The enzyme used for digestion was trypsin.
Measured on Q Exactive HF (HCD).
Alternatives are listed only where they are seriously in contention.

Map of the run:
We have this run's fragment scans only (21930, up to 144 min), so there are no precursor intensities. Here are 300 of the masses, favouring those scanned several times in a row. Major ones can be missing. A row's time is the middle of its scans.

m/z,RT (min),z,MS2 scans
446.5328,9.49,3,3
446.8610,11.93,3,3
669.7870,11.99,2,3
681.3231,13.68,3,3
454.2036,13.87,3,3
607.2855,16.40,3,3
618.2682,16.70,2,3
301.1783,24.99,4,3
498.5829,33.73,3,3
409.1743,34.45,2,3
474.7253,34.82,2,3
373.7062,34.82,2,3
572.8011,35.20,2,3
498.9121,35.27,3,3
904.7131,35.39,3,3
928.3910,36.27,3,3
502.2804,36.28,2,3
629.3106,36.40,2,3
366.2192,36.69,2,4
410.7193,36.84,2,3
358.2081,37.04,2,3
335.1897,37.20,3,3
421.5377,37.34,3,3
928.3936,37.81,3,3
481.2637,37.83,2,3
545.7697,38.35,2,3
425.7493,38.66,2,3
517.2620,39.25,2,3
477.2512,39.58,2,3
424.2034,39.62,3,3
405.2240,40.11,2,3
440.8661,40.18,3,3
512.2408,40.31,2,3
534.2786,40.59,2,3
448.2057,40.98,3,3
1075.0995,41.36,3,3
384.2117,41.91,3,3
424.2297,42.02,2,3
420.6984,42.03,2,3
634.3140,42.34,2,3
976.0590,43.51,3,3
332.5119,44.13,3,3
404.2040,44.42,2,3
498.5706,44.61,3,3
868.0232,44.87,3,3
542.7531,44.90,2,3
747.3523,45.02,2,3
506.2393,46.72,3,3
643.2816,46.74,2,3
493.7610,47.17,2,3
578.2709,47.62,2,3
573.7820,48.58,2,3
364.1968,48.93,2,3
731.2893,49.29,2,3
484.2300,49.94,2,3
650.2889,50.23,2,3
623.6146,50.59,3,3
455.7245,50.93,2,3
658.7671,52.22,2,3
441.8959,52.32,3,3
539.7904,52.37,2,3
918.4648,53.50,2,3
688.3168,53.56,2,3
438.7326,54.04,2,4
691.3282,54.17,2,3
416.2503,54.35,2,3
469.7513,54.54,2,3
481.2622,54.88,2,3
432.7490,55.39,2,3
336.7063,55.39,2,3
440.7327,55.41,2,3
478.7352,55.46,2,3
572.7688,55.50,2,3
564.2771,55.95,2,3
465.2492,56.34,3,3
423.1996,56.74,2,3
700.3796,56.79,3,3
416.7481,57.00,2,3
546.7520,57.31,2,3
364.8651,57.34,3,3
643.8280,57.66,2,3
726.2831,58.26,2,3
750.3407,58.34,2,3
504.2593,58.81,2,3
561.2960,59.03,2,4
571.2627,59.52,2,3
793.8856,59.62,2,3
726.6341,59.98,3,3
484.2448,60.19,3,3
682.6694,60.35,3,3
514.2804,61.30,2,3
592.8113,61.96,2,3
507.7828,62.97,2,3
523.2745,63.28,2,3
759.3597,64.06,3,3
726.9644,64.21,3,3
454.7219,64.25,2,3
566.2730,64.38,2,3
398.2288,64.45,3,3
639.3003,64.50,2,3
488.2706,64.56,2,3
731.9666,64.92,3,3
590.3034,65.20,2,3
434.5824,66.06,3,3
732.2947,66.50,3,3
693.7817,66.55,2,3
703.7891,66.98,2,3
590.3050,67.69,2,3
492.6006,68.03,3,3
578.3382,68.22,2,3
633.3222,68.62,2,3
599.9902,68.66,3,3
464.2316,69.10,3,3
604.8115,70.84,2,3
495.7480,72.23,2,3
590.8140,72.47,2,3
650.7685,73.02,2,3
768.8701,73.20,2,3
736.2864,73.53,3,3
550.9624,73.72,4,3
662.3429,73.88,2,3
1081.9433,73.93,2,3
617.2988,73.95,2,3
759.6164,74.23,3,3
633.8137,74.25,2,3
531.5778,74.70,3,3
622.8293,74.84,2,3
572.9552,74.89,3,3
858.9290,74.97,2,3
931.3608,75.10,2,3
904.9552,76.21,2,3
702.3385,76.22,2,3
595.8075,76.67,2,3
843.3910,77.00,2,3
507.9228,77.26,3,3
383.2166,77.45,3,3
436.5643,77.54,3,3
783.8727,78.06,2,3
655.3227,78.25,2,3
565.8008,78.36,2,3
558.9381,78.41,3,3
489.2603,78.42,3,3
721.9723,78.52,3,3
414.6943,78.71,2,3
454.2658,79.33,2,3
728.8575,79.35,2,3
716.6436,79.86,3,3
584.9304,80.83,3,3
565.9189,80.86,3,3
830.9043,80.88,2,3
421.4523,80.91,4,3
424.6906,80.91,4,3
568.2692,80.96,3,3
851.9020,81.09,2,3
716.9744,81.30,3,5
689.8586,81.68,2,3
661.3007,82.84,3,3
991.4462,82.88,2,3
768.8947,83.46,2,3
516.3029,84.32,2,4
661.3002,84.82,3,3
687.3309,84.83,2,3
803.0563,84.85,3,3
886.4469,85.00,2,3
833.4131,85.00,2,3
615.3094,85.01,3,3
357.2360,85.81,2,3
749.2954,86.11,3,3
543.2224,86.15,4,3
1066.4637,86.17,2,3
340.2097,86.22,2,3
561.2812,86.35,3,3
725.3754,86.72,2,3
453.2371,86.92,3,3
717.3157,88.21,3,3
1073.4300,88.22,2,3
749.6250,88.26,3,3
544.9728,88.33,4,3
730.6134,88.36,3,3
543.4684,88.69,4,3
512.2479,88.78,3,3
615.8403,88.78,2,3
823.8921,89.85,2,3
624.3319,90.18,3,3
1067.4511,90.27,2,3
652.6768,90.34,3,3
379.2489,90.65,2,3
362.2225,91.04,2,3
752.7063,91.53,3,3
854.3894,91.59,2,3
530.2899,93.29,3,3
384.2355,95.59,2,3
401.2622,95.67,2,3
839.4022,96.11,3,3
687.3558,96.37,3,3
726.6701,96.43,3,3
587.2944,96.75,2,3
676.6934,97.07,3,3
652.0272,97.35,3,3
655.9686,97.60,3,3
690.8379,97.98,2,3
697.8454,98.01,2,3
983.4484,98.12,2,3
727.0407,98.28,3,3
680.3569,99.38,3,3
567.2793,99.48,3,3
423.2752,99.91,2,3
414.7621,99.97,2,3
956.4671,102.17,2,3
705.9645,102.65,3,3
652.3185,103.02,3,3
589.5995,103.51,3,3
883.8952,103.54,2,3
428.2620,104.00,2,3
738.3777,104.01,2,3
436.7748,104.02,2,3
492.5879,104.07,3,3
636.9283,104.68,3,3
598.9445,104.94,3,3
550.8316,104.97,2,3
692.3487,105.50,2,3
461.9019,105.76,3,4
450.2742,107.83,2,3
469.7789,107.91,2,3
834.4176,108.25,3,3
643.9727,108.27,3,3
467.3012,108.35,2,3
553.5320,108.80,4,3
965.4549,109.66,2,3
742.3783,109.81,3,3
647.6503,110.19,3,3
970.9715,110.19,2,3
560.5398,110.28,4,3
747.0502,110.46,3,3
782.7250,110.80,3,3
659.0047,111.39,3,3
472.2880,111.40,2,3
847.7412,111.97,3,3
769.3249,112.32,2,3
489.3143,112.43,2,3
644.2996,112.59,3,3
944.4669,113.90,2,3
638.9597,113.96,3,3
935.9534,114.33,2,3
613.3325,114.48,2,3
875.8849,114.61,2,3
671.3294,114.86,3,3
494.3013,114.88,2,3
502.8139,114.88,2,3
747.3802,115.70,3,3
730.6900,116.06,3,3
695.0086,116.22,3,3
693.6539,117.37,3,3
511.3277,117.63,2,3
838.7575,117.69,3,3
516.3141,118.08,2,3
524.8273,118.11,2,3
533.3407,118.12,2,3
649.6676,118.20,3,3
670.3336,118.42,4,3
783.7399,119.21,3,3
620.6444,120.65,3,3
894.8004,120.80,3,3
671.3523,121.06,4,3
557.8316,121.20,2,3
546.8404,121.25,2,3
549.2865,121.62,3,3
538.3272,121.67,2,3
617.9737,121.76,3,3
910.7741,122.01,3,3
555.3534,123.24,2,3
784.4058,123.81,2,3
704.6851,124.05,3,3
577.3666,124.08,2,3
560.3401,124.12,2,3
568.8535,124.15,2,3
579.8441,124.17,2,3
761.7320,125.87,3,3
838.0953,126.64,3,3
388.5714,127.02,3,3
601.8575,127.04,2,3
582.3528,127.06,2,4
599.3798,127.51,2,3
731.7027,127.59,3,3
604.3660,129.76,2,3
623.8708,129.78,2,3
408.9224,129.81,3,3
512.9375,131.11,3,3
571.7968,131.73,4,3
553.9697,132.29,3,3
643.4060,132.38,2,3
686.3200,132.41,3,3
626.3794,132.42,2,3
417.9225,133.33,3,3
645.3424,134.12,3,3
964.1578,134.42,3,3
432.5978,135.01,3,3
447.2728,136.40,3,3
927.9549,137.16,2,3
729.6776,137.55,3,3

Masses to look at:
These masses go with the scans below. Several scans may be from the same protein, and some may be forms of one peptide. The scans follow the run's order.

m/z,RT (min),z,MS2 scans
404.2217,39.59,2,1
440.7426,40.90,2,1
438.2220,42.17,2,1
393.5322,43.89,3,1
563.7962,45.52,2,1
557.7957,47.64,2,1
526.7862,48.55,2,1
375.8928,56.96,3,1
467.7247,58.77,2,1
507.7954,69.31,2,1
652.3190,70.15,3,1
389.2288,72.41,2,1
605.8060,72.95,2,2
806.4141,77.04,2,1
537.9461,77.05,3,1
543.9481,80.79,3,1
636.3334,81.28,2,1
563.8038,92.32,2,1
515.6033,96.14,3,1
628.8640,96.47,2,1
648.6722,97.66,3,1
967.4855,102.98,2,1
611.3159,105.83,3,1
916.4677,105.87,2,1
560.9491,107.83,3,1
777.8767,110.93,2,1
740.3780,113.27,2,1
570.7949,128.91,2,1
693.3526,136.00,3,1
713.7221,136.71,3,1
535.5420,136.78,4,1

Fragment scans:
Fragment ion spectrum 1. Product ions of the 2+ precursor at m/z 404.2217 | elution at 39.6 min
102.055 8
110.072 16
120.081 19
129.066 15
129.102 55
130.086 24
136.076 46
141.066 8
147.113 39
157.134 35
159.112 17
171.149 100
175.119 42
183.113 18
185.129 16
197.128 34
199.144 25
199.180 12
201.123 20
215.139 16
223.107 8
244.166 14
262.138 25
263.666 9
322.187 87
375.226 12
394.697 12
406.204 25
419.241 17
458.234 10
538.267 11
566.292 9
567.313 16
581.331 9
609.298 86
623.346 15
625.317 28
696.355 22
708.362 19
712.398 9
Fragment assignments: {"y1 +R": 175.119, "y2 +F": 322.187, "y4 +TD": 538.267, "y5 +A": 609.298, "y6 +V": 708.362, "b2 +VV": 199.144, "a2": 171.149, "imm. F": 120.081}
ID: VVATDFR
Assignment confidence: 98%
Could also be: nothing close

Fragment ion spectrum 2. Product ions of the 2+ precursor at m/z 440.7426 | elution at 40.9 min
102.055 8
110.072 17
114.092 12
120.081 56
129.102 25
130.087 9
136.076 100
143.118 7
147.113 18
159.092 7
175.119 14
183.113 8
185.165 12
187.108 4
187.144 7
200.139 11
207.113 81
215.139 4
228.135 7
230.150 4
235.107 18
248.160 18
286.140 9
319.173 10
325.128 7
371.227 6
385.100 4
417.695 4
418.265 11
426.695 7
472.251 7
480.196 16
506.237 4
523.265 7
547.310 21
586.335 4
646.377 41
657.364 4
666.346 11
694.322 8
Fragment assignments: {"y1 +K": 147.113, "y2 +T": 248.160, "y4 +GI": 418.265, "y5 +E": 547.310, "y6 +V": 646.377, "b2 +AY": 235.107, "y1-H2O": 129.102, "y1-NH3": 130.087, "y2-H2O": 230.150, "a2": 207.113, "int(IT-CO)": 187.144, "int(IT)": 215.139, "int(VEG)": 286.140, "imm. E": 102.055, "imm. Y": 136.076}
ID: AYVEGITK
Assignment confidence: 99%
Could also be: nothing close
Probable co-eluting peptide: HGGGGGGFGGGGFGSR (3+), giving y1 175.119, y3 319.173, b7 480.196, y5 523.265, y8 694.322

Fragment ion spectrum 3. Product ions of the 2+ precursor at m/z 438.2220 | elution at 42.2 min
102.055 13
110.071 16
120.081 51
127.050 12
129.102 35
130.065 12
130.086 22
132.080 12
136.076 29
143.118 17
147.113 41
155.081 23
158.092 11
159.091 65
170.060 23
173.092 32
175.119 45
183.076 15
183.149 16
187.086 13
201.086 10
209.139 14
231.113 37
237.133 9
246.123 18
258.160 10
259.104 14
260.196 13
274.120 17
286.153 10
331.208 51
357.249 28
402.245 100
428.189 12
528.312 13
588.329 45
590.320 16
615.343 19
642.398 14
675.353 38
Fragment assignments: {"y1 +R": 175.119, "y3 +GV": 331.208, "y4 +A": 402.245, "y5 +W": 588.329, "y6 +S": 675.353, "b2 +EA": 201.086, "y1-NH3": 158.092, "y5-NH3²⁺": 286.153, "b2-H2O": 183.076, "a1": 102.055, "a2": 173.092, "int(SW-CO)": 246.123, "int(SW)": 274.120, "imm. W": 159.091}
ID: EASWAGVR
Assignment confidence: 99%
Could also be: nothing close

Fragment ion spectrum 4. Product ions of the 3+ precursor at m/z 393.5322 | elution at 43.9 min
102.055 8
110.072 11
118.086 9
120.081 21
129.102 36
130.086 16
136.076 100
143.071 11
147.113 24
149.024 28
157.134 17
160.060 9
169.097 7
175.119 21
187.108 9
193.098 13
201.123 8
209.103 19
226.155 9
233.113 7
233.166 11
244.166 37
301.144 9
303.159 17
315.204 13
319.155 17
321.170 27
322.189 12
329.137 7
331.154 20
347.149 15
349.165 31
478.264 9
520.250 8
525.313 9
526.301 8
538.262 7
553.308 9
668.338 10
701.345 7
Fragment assignments: {"y1 +K": 147.113, "y2 +P": 244.166, "y3 +A": 315.204, "y4 +Y": 478.264, "y5²⁺ +Y": 321.170, "b2 +AH": 209.103, "b3 +L": 322.189, "b5 +SE": 538.262, "y1-H2O": 129.102, "y1-NH3": 130.086, "y2-H2O": 226.155, "b5-H2O": 520.250, "int(AP)": 169.097, "int(LS)": 201.123, "imm. E": 102.055, "imm. H": 110.072, "imm. Y": 136.076}
ID: AHLSEYYAPK
Assignment confidence: 99%
Could also be: nothing close

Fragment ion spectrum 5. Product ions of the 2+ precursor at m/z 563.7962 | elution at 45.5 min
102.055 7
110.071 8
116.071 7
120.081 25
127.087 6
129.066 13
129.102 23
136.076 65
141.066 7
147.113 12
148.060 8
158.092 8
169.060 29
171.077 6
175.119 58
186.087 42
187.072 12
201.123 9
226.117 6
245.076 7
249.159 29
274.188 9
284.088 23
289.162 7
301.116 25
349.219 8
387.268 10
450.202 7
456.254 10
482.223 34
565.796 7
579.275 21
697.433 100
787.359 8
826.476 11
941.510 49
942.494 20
Fragment assignments: {"y1 +R": 175.119, "y2 +V": 274.188, "y3 +I": 387.268, "y6 +PNV": 697.433, "y6²⁺": 349.219, "y7 +E": 826.476, "y8 +D": 941.510, "b2 +GQ": 186.087, "b3 +D": 301.116, "b2-NH3": 169.060, "b3-NH3": 284.088, "a2": 158.092, "int(DE)": 245.076, "imm. E": 102.055}
ID: GQDEPNVIVR
Assignment confidence: 99%
Could also be: nothing close

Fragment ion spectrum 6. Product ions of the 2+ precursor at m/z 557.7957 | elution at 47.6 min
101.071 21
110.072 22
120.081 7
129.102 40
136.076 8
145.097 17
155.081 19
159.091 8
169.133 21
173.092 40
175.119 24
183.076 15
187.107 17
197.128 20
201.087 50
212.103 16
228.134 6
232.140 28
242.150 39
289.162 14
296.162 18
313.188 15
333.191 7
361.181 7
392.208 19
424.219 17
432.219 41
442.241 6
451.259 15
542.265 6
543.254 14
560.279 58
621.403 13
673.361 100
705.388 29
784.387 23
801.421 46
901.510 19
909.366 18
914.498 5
Fragment assignments: {"y1 +R": 175.119, "y2 +G": 232.140, "y3 +E": 361.181, "y4 +A": 432.219, "y5 +Q": 560.279, "y6 +L": 673.361, "y7 +Q": 801.421, "y8 +L": 914.498, "b2 +EA": 201.087, "y5-H2O": 542.265, "y5-NH3": 543.254, "y7-NH3": 784.387, "y7-H2O²⁺": 392.208, "b2-H2O": 183.076, "b3-H2O": 296.162, "b4-H2O": 424.219, "a2": 173.092, "int(LQ)": 242.150, "int(ALQ)": 313.188, "imm. Q": 101.071}
ID: EALQLQAEGR
Assignment confidence: 99%
Could also be: nothing close

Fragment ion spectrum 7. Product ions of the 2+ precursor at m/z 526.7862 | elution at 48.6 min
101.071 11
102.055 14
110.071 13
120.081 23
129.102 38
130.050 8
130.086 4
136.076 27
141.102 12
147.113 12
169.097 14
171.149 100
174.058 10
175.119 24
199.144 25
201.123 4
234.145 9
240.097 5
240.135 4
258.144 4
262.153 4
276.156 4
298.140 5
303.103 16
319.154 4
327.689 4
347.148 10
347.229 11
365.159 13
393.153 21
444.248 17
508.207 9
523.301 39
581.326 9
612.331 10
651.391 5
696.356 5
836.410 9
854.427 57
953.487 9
Fragment assignments: {"y1 +K": 147.113, "y2 +S": 234.145, "y3 +L": 347.229, "y5 +YA": 581.326, "y6 +D": 696.356, "y8 +GT": 854.427, "y9 +V": 953.487, "b2 +VV": 199.144, "y1-H2O": 129.102, "y1-NH3": 130.086, "y8-H2O": 836.410, "a2": 171.149, "int(LS)": 201.123, "int(VGT-H2O)": 240.135, "int(VGT)": 258.144, "imm. Y": 136.076}
ID: VVGTDYALSK
Assignment confidence: 99%
Could also be: nothing close

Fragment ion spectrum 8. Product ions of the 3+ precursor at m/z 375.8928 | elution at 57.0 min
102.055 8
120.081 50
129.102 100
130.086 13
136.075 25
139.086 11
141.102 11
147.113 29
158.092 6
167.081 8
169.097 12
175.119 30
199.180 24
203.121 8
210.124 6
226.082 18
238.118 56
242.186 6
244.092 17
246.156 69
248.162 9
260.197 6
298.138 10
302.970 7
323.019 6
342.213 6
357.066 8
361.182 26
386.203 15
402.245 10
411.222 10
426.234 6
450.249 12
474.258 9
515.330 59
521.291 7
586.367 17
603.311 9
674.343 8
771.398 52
Fragment assignments: {"y1 +R": 175.119, "y2 +A": 246.156, "y3 +D": 361.182, "y5 +EL": 603.311, "y6 +A": 674.343, "y7 +P": 771.398, "y7²⁺": 386.203, "y8²⁺ +K": 450.249, "y1-NH3": 158.092, "a2": 199.180, "int(PAE)": 298.138, "int(PAEL)": 411.222, "int(KPAE)": 426.234, "imm. E": 102.055}
ID: LLKPAELDAR
Assignment confidence: 99%
Could also be: nothing close

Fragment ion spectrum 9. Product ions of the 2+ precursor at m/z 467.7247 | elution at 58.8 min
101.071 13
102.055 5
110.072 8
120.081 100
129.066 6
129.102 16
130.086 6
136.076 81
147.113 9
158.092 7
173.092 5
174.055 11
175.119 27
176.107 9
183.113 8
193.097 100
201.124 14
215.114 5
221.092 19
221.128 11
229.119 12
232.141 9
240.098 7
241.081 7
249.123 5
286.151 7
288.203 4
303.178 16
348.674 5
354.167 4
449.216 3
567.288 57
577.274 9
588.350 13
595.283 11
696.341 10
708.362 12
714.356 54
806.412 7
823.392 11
Fragment assignments: {"y1 +R": 175.119, "y2 +G": 232.141, "y3 +A": 303.178, "y5 +TY": 567.288, "y6 +F": 714.356, "b2 +GY": 221.092, "y1-NH3": 158.092, "y2-NH3": 215.114, "y3-NH3": 286.151, "y4-NH3": 449.216, "y6-H2O": 696.341, "y6-H2O²⁺": 348.674, "a2": 193.097, "int(AG-CO)": 101.071, "int(AG)": 129.066, "int(FT-CO)": 221.128, "int(FT)": 249.123, "imm. F": 120.081, "imm. Y": 136.076}
ID: GYFTYAGR
Assignment confidence: 99%
Could also be: nothing close

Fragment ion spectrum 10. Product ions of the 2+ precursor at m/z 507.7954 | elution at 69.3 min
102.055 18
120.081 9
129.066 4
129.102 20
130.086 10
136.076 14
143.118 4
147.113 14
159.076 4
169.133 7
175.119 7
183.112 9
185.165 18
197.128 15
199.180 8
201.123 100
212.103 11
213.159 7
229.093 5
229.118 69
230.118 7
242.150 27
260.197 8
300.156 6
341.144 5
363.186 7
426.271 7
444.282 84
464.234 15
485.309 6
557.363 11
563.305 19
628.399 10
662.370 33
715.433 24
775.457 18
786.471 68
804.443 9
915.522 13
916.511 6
Fragment assignments: {"y1 +K": 147.113, "y2 +L": 260.197, "y4 +PS": 444.282, "y5 +L": 557.363, "y7 +TG": 715.433, "y8 +A": 786.471, "y9 +E": 915.522, "b2 +VE": 229.118, "b3 +A": 300.156, "y1-H2O": 129.102, "y1-NH3": 130.086, "y4-H2O": 426.271, "a2": 201.123, "int(TG)": 159.076, "imm. E": 102.055}
ID: VEATGLPSLK
Assignment confidence: 99%
Could also be: nothing close

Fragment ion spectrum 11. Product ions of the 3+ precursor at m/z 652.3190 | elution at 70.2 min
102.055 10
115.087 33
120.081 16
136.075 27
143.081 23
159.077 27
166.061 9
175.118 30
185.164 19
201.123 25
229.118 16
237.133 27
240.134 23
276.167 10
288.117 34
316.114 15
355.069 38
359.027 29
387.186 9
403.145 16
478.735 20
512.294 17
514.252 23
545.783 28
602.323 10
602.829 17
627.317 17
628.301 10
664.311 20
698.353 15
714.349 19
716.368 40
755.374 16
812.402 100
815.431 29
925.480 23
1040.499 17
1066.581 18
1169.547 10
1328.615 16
Fragment assignments: {"y1 +R": 175.118, "y2 +T": 276.167, "y4 +VH": 512.294, "y5 +D": 627.317, "y6 +A": 698.353, "y7 +G": 755.374, "y8 +G": 812.402, "y9 +L": 925.480, "y10 +D": 1040.499, "y11 +E": 1169.547, "y13²⁺ +SA": 664.311, "b2 +AA": 143.081, "b15": 1328.615, "a2": 115.087, "int(TGE)": 288.117, "int(AED)": 316.114, "int(TGEV)": 387.186, "int(SAED)": 403.145, "imm. E": 102.055}
ID: AATGEVVSAEDLGGADVHTR
Assignment confidence: 99%
Could also be: nothing close

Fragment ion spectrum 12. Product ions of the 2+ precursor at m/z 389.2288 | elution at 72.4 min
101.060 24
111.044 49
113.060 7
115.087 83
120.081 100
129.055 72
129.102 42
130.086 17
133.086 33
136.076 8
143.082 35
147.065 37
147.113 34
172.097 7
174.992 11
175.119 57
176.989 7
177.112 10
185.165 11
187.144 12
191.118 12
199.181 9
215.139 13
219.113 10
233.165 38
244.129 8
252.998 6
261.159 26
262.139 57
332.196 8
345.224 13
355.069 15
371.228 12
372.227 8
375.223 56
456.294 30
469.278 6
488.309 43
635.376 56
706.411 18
Fragment assignments: {"y1 +K": 147.113, "y2 +D": 262.139, "y3 +L": 375.223, "y4 +L": 488.309, "y5 +F": 635.376, "y6 +A": 706.411, "b2 +AA": 143.082, "y1-H2O": 129.102, "y1-NH3": 130.086, "y2-H2O": 244.129, "a2": 115.087, "int(AF-CO)": 191.118, "int(AF)": 219.113, "int(FL-CO)": 233.165, "int(FL)": 261.159, "int(AFL)": 332.196, "imm. F": 120.081}
ID: AAFLLDK
Assignment confidence: 99%
Could also be: nothing close

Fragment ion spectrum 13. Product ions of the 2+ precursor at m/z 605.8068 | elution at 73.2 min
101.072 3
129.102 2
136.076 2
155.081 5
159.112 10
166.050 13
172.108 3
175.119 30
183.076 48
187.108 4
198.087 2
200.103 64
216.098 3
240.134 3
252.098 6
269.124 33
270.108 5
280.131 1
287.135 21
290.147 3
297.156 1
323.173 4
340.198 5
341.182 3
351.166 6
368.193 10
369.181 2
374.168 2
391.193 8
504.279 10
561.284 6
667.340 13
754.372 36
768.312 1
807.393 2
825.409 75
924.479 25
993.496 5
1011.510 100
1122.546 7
Fragment assignments: {"y1 +R": 175.119, "y2 +D": 290.147, "y3 +T": 391.193, "y4 +L": 504.279, "y5 +Y": 667.340, "y6 +S": 754.372, "y7 +A": 825.409, "y8 +V": 924.479, "y9 +S": 1011.510, "b2 +AQ": 200.103, "b3 +S": 287.135, "y3-NH3": 374.168, "y7-H2O": 807.393, "y9-H2O": 993.496, "y10-NH3": 1122.546, "y10-H2O²⁺": 561.284, "b2-NH3": 183.076, "b3-H2O": 269.124, "b3-NH3": 270.108, "b4-H2O": 368.193, "b4-NH3": 369.181, "a2": 172.108, "int(SV-CO)": 159.112, "int(SV)": 187.108, "int(QS-H2O)": 198.087, "int(QS)": 216.098, "imm. Q": 101.072, "imm. Y": 136.076}
ID: AQSVASYLTDR
Assignment confidence: 99%
Could also be: nothing close

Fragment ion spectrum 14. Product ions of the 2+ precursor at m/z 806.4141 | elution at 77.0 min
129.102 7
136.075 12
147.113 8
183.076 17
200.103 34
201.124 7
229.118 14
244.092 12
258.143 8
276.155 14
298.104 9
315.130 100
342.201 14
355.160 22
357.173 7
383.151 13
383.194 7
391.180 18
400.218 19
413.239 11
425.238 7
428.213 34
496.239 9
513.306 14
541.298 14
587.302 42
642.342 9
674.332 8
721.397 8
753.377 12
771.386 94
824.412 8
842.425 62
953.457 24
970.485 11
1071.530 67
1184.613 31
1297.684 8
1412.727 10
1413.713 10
Fragment assignments: {"y1 +K": 147.113, "y2 +E": 276.155, "y3 +D": 391.180, "y5 +PV": 587.302, "y6 +S": 674.332, "y7 +P": 771.386, "y8 +A": 842.425, "y9 +Q": 970.485, "y10 +T": 1071.530, "y11 +L": 1184.613, "y13 +DL": 1412.727, "b2 +AQ": 200.103, "b3 +D": 315.130, "b4 +L": 428.213, "b5 +L": 541.298, "b6 +T": 642.342, "y1-H2O": 129.102, "y2-H2O": 258.143, "y9-NH3": 953.457, "b2-NH3": 183.076, "b3-NH3": 298.104, "b7-NH3": 753.377, "b8-NH3": 824.412, "a4": 400.218, "a5": 513.306, "int(DL-CO)": 201.124, "int(DL)": 229.118, "int(QD)": 244.092, "int(DLL)": 342.201, "int(QDL)": 357.173, "int(PSPVD)": 496.239}
ID: AQDLLTQAPSPVDEK
Assignment confidence: 99%
Could also be: nothing close

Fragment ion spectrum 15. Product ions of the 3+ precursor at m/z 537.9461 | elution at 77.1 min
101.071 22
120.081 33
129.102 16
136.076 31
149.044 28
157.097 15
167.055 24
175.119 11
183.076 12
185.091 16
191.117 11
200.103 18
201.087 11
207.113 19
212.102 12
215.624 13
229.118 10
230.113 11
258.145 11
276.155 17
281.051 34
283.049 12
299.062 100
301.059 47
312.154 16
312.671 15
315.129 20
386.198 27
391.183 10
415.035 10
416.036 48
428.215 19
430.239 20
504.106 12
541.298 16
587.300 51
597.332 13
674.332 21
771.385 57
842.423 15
The same neutral mass as scan 14, at another charge and at about the same time. The peaks in common include that scan's b4, b5, y2, y3, y5, y6, y7 and y8.
Fragment assignments: {"y2 +EK": 276.155, "y3 +D": 391.183, "y5 +PV": 587.300, "y6 +S": 674.332, "y7 +P": 771.385, "y7²⁺": 386.198, "y8 +A": 842.423, "b2 +AQ": 200.103, "b3 +D": 315.129, "b4 +L": 428.215, "b5 +L": 541.298, "y1-H2O": 129.102, "y2-H2O": 258.145, "b2-NH3": 183.076, "int(PVD)": 312.154, "imm. Q": 101.071}
ID: AQDLLTQAPSPVDEK
Assignment confidence: 99%
Could also be: nothing close

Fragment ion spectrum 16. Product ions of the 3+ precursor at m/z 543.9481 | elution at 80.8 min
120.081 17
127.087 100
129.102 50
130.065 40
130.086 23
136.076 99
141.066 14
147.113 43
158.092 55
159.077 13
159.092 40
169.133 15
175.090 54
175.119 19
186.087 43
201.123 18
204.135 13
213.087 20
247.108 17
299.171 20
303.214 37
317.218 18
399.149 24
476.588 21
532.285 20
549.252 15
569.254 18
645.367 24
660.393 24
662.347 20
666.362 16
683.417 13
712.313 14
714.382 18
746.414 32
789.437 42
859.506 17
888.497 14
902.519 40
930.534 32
Fragment assignments: {"y1 +R": 175.119, "y2 +K": 303.214, "y4 +ND": 532.285, "y5 +L": 645.367, "y6 +T": 746.414, "y7 +L": 859.506, "y8 +A": 930.534, "y13²⁺": 714.382, "y13³⁺": 476.588, "y1-NH3": 158.092, "a2": 175.090, "int(PDGE)": 399.149, "int(PDGEVA)": 569.254}
ID: AMPDGEVALTLNDKR
Assignment confidence: 99%
Could also be: nothing close

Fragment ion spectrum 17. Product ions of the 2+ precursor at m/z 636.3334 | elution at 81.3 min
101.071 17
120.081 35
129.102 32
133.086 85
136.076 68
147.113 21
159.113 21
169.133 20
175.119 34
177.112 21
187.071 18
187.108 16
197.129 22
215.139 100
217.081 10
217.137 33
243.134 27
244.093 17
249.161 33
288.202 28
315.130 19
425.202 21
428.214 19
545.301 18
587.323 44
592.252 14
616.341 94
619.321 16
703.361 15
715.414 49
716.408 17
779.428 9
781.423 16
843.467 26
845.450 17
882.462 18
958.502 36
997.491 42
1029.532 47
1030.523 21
Fragment assignments: {"y1 +R": 175.119, "y2 +I": 288.202, "y4 +QE": 545.301, "y5 +A": 616.341, "y6 +V": 715.414, "y7 +Q": 843.467, "y8 +D": 958.502, "y9 +A": 1029.532, "b2 +EL": 243.134, "a2": 215.139, "int(ADQ)": 315.130, "int(LADQ)": 428.214, "imm. Q": 101.071}
ID: ELADQVAQEIR
Assignment confidence: 99%
Could also be: nothing close

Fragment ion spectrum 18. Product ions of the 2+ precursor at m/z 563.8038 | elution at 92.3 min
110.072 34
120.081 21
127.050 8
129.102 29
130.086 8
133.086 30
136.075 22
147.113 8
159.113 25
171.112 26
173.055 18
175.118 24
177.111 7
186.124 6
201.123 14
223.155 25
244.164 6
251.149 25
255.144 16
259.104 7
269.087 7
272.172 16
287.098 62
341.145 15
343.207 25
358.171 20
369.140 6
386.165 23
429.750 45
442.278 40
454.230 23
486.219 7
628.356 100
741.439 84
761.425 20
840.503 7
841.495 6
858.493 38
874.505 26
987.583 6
Fragment assignments: {"y1 +R": 175.118, "y2 +P": 272.172, "y3 +A": 343.207, "y4 +V": 442.278, "y5 +W": 628.356, "y6 +L": 741.439, "y7 +V": 840.503, "b2 +N[+0.9840]G": 173.055, "b3 +N": 287.098, "b4 +V": 386.165, "y2-NH3": 255.144, "b3-H2O": 269.087, "b4-NH3": 369.140, "a3": 259.104, "a4": 358.171, "int(VA)": 171.112}
ID: N[+0.9840]GNVLWVAPR
Assignment confidence: 98%
Could also be: nothing close

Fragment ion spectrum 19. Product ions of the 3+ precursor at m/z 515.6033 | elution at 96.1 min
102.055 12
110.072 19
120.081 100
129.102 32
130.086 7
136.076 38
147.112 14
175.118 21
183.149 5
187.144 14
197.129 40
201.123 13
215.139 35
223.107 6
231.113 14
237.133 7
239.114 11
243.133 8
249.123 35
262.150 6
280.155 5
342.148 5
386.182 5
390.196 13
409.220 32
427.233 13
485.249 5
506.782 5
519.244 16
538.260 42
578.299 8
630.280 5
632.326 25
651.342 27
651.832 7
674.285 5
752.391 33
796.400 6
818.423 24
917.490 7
Fragment assignments: {"y1 +K": 147.112, "y4 +ENE": 519.244, "y5 +L": 632.326, "y7 +SV": 818.423, "y8 +V": 917.490, "y11²⁺ +FTH": 651.832, "b2 +EL": 243.133, "b3 +F": 390.196, "b10²⁺": 578.299, "y1-H2O": 129.102, "y1-NH3": 130.086, "b7-H2O": 796.400, "a1": 102.055, "a2": 215.139, "int(FT-H2O)": 231.113, "int(HV)": 237.133, "int(TH)": 239.114, "int(FT)": 249.123, "int(FTH)": 386.182, "int(FTHV)": 485.249, "imm. H": 110.072, "imm. F": 120.081}
ID: ELFTHVSVLENEK
Assignment confidence: 99%
Could also be: nothing close
Probable co-eluting peptide: EFTLEFSR (2+), giving y1 175.118, y2 262.150, y3 409.220, y4 538.260, y5 651.342, y6 752.391

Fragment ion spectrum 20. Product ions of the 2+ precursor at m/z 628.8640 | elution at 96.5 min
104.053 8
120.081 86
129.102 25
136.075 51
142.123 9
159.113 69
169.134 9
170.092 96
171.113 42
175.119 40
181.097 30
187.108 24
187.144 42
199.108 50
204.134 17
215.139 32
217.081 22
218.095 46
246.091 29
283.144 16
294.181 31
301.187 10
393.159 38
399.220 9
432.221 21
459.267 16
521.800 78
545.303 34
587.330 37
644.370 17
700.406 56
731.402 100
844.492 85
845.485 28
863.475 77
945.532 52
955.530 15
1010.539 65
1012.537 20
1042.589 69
Fragment assignments: {"y1 +R": 175.119, "y3 +QE": 432.221, "y4 +L": 545.303, "y5 +V": 644.370, "y6 +S": 731.402, "y7 +L": 844.492, "y8 +T": 945.532, "y9 +P": 1042.589, "y9²⁺": 521.800, "b2 +LT": 215.139, "b3-H2O": 294.181, "a2": 187.144, "int(PTLS)": 399.220}
ID: LTPTLSVLQER
Assignment confidence: 99%
Could also be: nothing close
Probable co-eluting peptide: NMFYLQNVAR (2+), giving b2 246.091, b3 393.159, y4 459.267, y5 587.330, y6 700.406, y7 863.475, y8 1010.539

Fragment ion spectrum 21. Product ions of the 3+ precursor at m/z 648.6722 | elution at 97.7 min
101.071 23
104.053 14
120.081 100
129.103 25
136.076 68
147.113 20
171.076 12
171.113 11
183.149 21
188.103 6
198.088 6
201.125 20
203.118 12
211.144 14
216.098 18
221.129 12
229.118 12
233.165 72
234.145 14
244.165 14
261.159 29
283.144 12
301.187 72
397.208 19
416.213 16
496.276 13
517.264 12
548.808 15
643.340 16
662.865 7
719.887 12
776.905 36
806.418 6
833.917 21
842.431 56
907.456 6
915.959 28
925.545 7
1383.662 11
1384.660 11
Fragment assignments: {"y1 +K": 147.113, "y2 +P": 244.165, "y3 +G": 301.187, "y4 +N[+0.9840]": 416.213, "y5 +T": 517.264, "y10²⁺": 548.808, "y12²⁺ +LD": 662.865, "y13²⁺ +N": 719.887, "y14²⁺ +N": 776.905, "y15²⁺ +M": 842.431, "y16²⁺ +F": 915.959, "b2 +IF": 261.159, "y1-H2O": 129.103, "y15-NH3²⁺": 833.917, "y16-NH3²⁺": 907.456, "a2": 233.165, "int(LD-CO)": 201.125, "int(LD)": 229.118, "imm. M": 104.053, "imm. F": 120.081}
ID: IFMNNLDRPVNITN[+0.9840]GPK
Assignment confidence: 99%
Could also be: nothing close

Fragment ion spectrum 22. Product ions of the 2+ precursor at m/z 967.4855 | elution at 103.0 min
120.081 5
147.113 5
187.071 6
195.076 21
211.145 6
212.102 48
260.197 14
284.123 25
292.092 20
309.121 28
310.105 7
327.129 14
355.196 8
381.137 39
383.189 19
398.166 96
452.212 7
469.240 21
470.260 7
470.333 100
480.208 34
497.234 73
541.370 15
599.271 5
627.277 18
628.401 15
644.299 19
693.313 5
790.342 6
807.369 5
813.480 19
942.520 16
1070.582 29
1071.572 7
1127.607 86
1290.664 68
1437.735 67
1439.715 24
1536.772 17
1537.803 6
Fragment assignments: none
ID: unknown

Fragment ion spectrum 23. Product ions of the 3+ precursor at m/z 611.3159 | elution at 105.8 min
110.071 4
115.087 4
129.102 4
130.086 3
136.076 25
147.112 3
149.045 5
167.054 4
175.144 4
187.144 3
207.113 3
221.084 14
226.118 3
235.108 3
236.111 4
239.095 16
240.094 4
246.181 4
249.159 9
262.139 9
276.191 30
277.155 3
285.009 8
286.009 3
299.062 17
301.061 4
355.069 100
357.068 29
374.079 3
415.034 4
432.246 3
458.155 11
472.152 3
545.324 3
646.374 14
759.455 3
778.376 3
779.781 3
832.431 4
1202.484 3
Fragment assignments: {"y1 +K": 147.112, "y2 +V": 246.181, "y4 +AD": 432.246, "y5 +L": 545.324, "y6 +T": 646.374, "y7 +I": 759.455, "b2 +LY": 277.155, "y1-H2O": 129.102, "y1-NH3": 130.086, "a2": 249.159, "imm. Y": 136.076}
ID: LYDTQTSTYITLADVK
Assignment confidence: 90%
Could also be: nothing close

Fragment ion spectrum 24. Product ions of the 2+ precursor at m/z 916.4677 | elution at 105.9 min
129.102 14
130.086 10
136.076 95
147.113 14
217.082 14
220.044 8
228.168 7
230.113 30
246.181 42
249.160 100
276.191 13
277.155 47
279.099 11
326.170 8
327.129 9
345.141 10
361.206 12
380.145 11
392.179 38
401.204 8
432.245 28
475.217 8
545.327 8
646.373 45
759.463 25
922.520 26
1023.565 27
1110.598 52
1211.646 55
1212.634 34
Same neutral mass as scan 23, at another charge and at about the same time. The peaks in common include that scan's b2, y1, y2, y4, y5, y6 and y7.
Fragment assignments: {"y1 +K": 147.113, "y2 +V": 246.181, "y3 +D": 361.206, "y4 +A": 432.245, "y5 +L": 545.327, "y6 +T": 646.373, "y7 +I": 759.463, "y8 +Y": 922.520, "y9 +T": 1023.565, "y10 +S": 1110.598, "y11 +T": 1211.646, "b2 +LY": 277.155, "b3 +D": 392.179, "y1-H2O": 129.102, "y1-NH3": 130.086, "y2-H2O": 228.168, "b4-H2O": 475.217, "a2": 249.160, "int(DT)": 217.082, "int(TQ)": 230.113, "int(DTQ-H2O)": 327.129, "int(DTQ)": 345.141, "int(YDT)": 380.145, "int(TLAD)": 401.204, "imm. Y": 136.076}
ID: LYDTQTSTYITLADVK
Assignment confidence: 99%
Could also be: nothing close

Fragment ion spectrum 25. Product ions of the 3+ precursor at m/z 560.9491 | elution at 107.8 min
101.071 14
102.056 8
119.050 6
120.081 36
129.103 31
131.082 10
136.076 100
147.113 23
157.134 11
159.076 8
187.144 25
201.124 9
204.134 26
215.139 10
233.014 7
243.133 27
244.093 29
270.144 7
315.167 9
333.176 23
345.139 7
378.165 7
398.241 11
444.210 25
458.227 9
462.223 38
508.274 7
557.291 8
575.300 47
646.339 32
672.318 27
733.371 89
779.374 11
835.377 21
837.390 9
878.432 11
Fragment assignments: {"y1 +K": 147.113, "y2 +G": 204.134, "y3 +E": 333.176, "y4 +E": 462.223, "y5 +I": 575.300, "y6 +A": 646.339, "y7 +S": 733.371, "b2 +LT": 215.139, "b4 +DQ": 458.227, "b5 +V": 557.291, "b6 +D": 672.318, "b7 +Y": 835.377, "y1-H2O": 129.103, "y3-H2O": 315.167, "y4-H2O": 444.210, "a2": 187.144, "int(SA-CO)": 131.082, "int(SA)": 159.076, "int(LS)": 201.124, "int(IE)": 243.133, "int(DQ)": 244.093, "int(TDQ)": 345.139, "int(VDY)": 378.165, "imm. Q": 101.071, "imm. E": 102.056, "imm. Y": 136.076}
ID: LTDQVDYLSAIEEGK
Assignment confidence: 99%
Could also be: nothing close

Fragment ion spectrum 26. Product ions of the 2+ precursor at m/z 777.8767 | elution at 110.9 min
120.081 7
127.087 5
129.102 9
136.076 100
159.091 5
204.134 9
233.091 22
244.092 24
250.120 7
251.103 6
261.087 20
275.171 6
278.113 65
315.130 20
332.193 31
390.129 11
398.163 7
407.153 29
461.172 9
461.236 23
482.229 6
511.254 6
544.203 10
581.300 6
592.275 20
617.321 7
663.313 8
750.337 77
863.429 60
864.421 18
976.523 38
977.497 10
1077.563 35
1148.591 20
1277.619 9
Fragment assignments: {"y2 +GK": 204.134, "y3 +A": 275.171, "y4 +G": 332.193, "y5 +E": 461.236, "y6 +M": 592.275, "y7 +A": 663.313, "y8 +S": 750.337, "y9 +L": 863.429, "y10 +L": 976.523, "y11 +T": 1077.563, "y12 +A": 1148.591, "b2 +YN": 278.113, "b3 +E": 407.153, "y1-H2O": 129.102, "b2-NH3": 261.087, "b3-NH3": 390.129, "b4-NH3": 461.172, "a2": 250.120, "int(NE)": 244.092, "int(NEA)": 315.130, "imm. Y": 136.076}
ID: YNEATLLSAMEGAGK
Assignment confidence: 99%
Could also be: nothing close

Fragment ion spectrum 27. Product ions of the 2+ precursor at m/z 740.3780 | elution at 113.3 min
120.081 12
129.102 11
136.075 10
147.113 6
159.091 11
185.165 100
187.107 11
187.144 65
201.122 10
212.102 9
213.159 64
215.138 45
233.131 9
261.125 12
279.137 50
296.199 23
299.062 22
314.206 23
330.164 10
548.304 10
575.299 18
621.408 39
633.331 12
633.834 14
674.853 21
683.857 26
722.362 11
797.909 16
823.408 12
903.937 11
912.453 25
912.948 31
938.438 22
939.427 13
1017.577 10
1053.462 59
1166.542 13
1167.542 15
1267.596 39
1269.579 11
Fragment assignments: {"y1 +K": 147.113, "y5": 575.299, "y6 +F": 722.362, "y7 +T": 823.408, "y8 +D": 938.438, "y9 +D": 1053.462, "y10 +I": 1166.542, "y11 +T": 1267.596, "b2 +LV": 213.159, "b3 +T": 314.206, "y1-H2O": 129.102, "b3-H2O": 296.199, "a2": 185.165, "int(TI-CO)": 187.144, "int(VT)": 201.122, "int(TI)": 215.138, "int(TID)": 330.164, "imm. F": 120.081, "imm. W": 159.091, "y10 M+1": 1167.542}
ID: LVTIDDTFGGWQK
Assignment confidence: 99%
Could also be: nothing close

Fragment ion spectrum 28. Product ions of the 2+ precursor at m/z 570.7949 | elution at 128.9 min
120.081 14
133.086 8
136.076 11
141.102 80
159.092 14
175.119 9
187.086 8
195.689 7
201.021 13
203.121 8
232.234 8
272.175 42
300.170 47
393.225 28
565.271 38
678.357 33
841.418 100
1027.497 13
Fragment assignments: {"y1 +R": 175.119, "y3 +AF": 393.225, "y5 +GD": 565.271, "y6 +L": 678.357, "y7 +Y": 841.418, "y8 +W": 1027.497, "b2 +IW": 300.170, "a2": 272.175, "imm. F": 120.081, "imm. Y": 136.076, "imm. W": 159.092}
ID: IWYLGDAFR
Assignment confidence: 99%
Could also be: nothing close

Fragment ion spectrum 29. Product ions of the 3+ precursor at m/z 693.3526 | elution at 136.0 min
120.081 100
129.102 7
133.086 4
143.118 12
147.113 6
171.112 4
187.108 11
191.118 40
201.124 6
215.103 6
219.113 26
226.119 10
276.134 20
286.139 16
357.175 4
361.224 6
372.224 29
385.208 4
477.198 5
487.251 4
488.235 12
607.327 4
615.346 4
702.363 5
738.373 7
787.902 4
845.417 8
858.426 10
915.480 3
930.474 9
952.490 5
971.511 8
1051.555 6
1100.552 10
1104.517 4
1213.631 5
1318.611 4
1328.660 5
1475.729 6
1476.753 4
Fragment assignments: {"y1 +K": 147.113, "y3 +PQ": 372.224, "y4 +D": 487.251, "y5 +K": 615.346, "y7 +NE": 858.426, "y8 +I": 971.511, "y9 +E": 1100.552, "y10 +I": 1213.631, "y10²⁺": 607.327, "y11 +D": 1328.660, "y12 +F": 1475.729, "y12²⁺": 738.373, "y13²⁺ +V": 787.902, "y14²⁺ +D": 845.417, "y16²⁺ +GI": 930.474, "b2 +FA": 219.113, "b3 +G": 276.134, "y1-H2O": 129.102, "a2": 191.118, "int(GI-CO)": 143.118, "int(GI)": 171.112, "int(DV-CO)": 187.108, "int(DV)": 215.103, "int(PQ)": 226.119, "int(GID)": 286.139, "int(EIN)": 357.175, "int(GIDV)": 385.208, "int(DVFD)": 477.198, "imm. F": 120.081}
ID: FAGIDVFDIEINEKDPQK
Assignment confidence: 99%
Could also be: nothing close

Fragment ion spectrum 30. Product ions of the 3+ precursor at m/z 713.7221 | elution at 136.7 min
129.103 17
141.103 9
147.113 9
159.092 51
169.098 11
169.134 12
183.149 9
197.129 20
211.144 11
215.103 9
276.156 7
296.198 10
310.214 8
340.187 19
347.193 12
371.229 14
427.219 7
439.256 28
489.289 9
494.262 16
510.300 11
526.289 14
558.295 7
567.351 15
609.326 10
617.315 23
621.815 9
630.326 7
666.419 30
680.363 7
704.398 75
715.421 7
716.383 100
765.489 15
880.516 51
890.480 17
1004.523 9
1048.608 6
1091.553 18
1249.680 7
Fragment assignments: {"y1 +K": 147.113, "y2 +E": 276.156, "y3 +A": 347.193, "y4 +F": 494.262, "y6 +PL": 704.398, "y7 +W": 890.480, "y8 +N": 1004.523, "y9 +S": 1091.553, "y11²⁺ +PA": 630.326, "b3 +KLE": 371.229, "b5 +PV": 567.351, "b6 +V": 666.419, "b7 +V": 765.489, "b8 +D": 880.516, "b9²⁺ +P": 489.289, "b10 +A": 1048.608, "b12 +SN": 1249.680, "y1-H2O": 129.103, "y11-NH3²⁺": 621.815, "int(PA-CO)": 141.103, "int(PA)": 169.098, "int(PV-CO)": 169.134, "int(PL-CO)": 183.149, "int(PV)": 197.129, "int(PL)": 211.144, "int(VD)": 215.103, "int(PVV)": 296.198, "int(LEP)": 340.187, "int(LEPV)": 439.256, "int(PLFAE)": 558.295, "imm. W": 159.092}
ID: KLEPVVVDPASNWPLFAEK
Assignment confidence: 99%
Could also be: nothing close

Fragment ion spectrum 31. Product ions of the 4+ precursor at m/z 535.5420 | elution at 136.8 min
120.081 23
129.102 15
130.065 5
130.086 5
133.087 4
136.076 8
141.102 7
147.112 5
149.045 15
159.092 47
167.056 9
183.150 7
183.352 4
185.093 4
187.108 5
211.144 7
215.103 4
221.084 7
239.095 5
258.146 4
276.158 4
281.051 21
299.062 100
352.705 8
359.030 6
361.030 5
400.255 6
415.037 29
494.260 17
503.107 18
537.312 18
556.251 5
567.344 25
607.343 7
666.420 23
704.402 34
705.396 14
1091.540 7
Same neutral mass as scan 30, at another charge and at about the same time. Shared peaks include scan 30's b5, b6, y1, y2, y4, y6 and y9.
Fragment assignments: {"y1 +K": 147.112, "y2 +E": 276.158, "y4 +FA": 494.260, "y5 +L": 607.343, "y6 +P": 704.402, "y6²⁺": 352.705, "y9 +SNW": 1091.540, "b5": 567.344, "b6 +V": 666.420, "y1-H2O": 129.102, "y1-NH3": 130.086, "y2-H2O": 258.146, "int(PASNW)": 556.251, "imm. F": 120.081, "imm. W": 159.092}
ID: KLEPVVVDPASNWPLFAEK
Assignment confidence: 90%
Could also be: nothing close

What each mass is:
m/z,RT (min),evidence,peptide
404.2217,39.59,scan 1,VVATDFR
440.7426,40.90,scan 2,AYVEGITK
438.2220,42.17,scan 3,EASWAGVR
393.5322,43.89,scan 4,AHLSEYYAPK
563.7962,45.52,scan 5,GQDEPNVIVR
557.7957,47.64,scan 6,EALQLQAEGR
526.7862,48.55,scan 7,VVGTDYALSK
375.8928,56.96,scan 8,LLKPAELDAR
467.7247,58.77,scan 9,GYFTYAGR
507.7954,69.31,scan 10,VEATGLPSLK
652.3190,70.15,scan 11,AATGEVVSAEDLGGADVHTR
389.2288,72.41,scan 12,AAFLLDK
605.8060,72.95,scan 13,AQSVASYLTDR
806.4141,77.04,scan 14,AQDLLTQAPSPVDEK
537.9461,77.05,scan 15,AQDLLTQAPSPVDEK
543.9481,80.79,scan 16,AMPDGEVALTLNDKR
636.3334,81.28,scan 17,ELADQVAQEIR
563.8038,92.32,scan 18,N[+0.9840]GNVLWVAPR
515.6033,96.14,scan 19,ELFTHVSVLENEK
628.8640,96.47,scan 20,LTPTLSVLQER
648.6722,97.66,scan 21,IFMNNLDRPVNITN[+0.9840]GPK
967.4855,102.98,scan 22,unknown
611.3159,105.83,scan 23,LYDTQTSTYITLADVK
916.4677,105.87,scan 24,LYDTQTSTYITLADVK
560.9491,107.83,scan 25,LTDQVDYLSAIEEGK
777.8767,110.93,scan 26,YNEATLLSAMEGAGK
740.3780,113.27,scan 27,LVTIDDTFGGWQK
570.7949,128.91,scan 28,IWYLGDAFR
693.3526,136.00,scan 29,FAGIDVFDIEINEKDPQK
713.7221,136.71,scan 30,KLEPVVVDPASNWPLFAEK
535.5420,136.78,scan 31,KLEPVVVDPASNWPLFAEK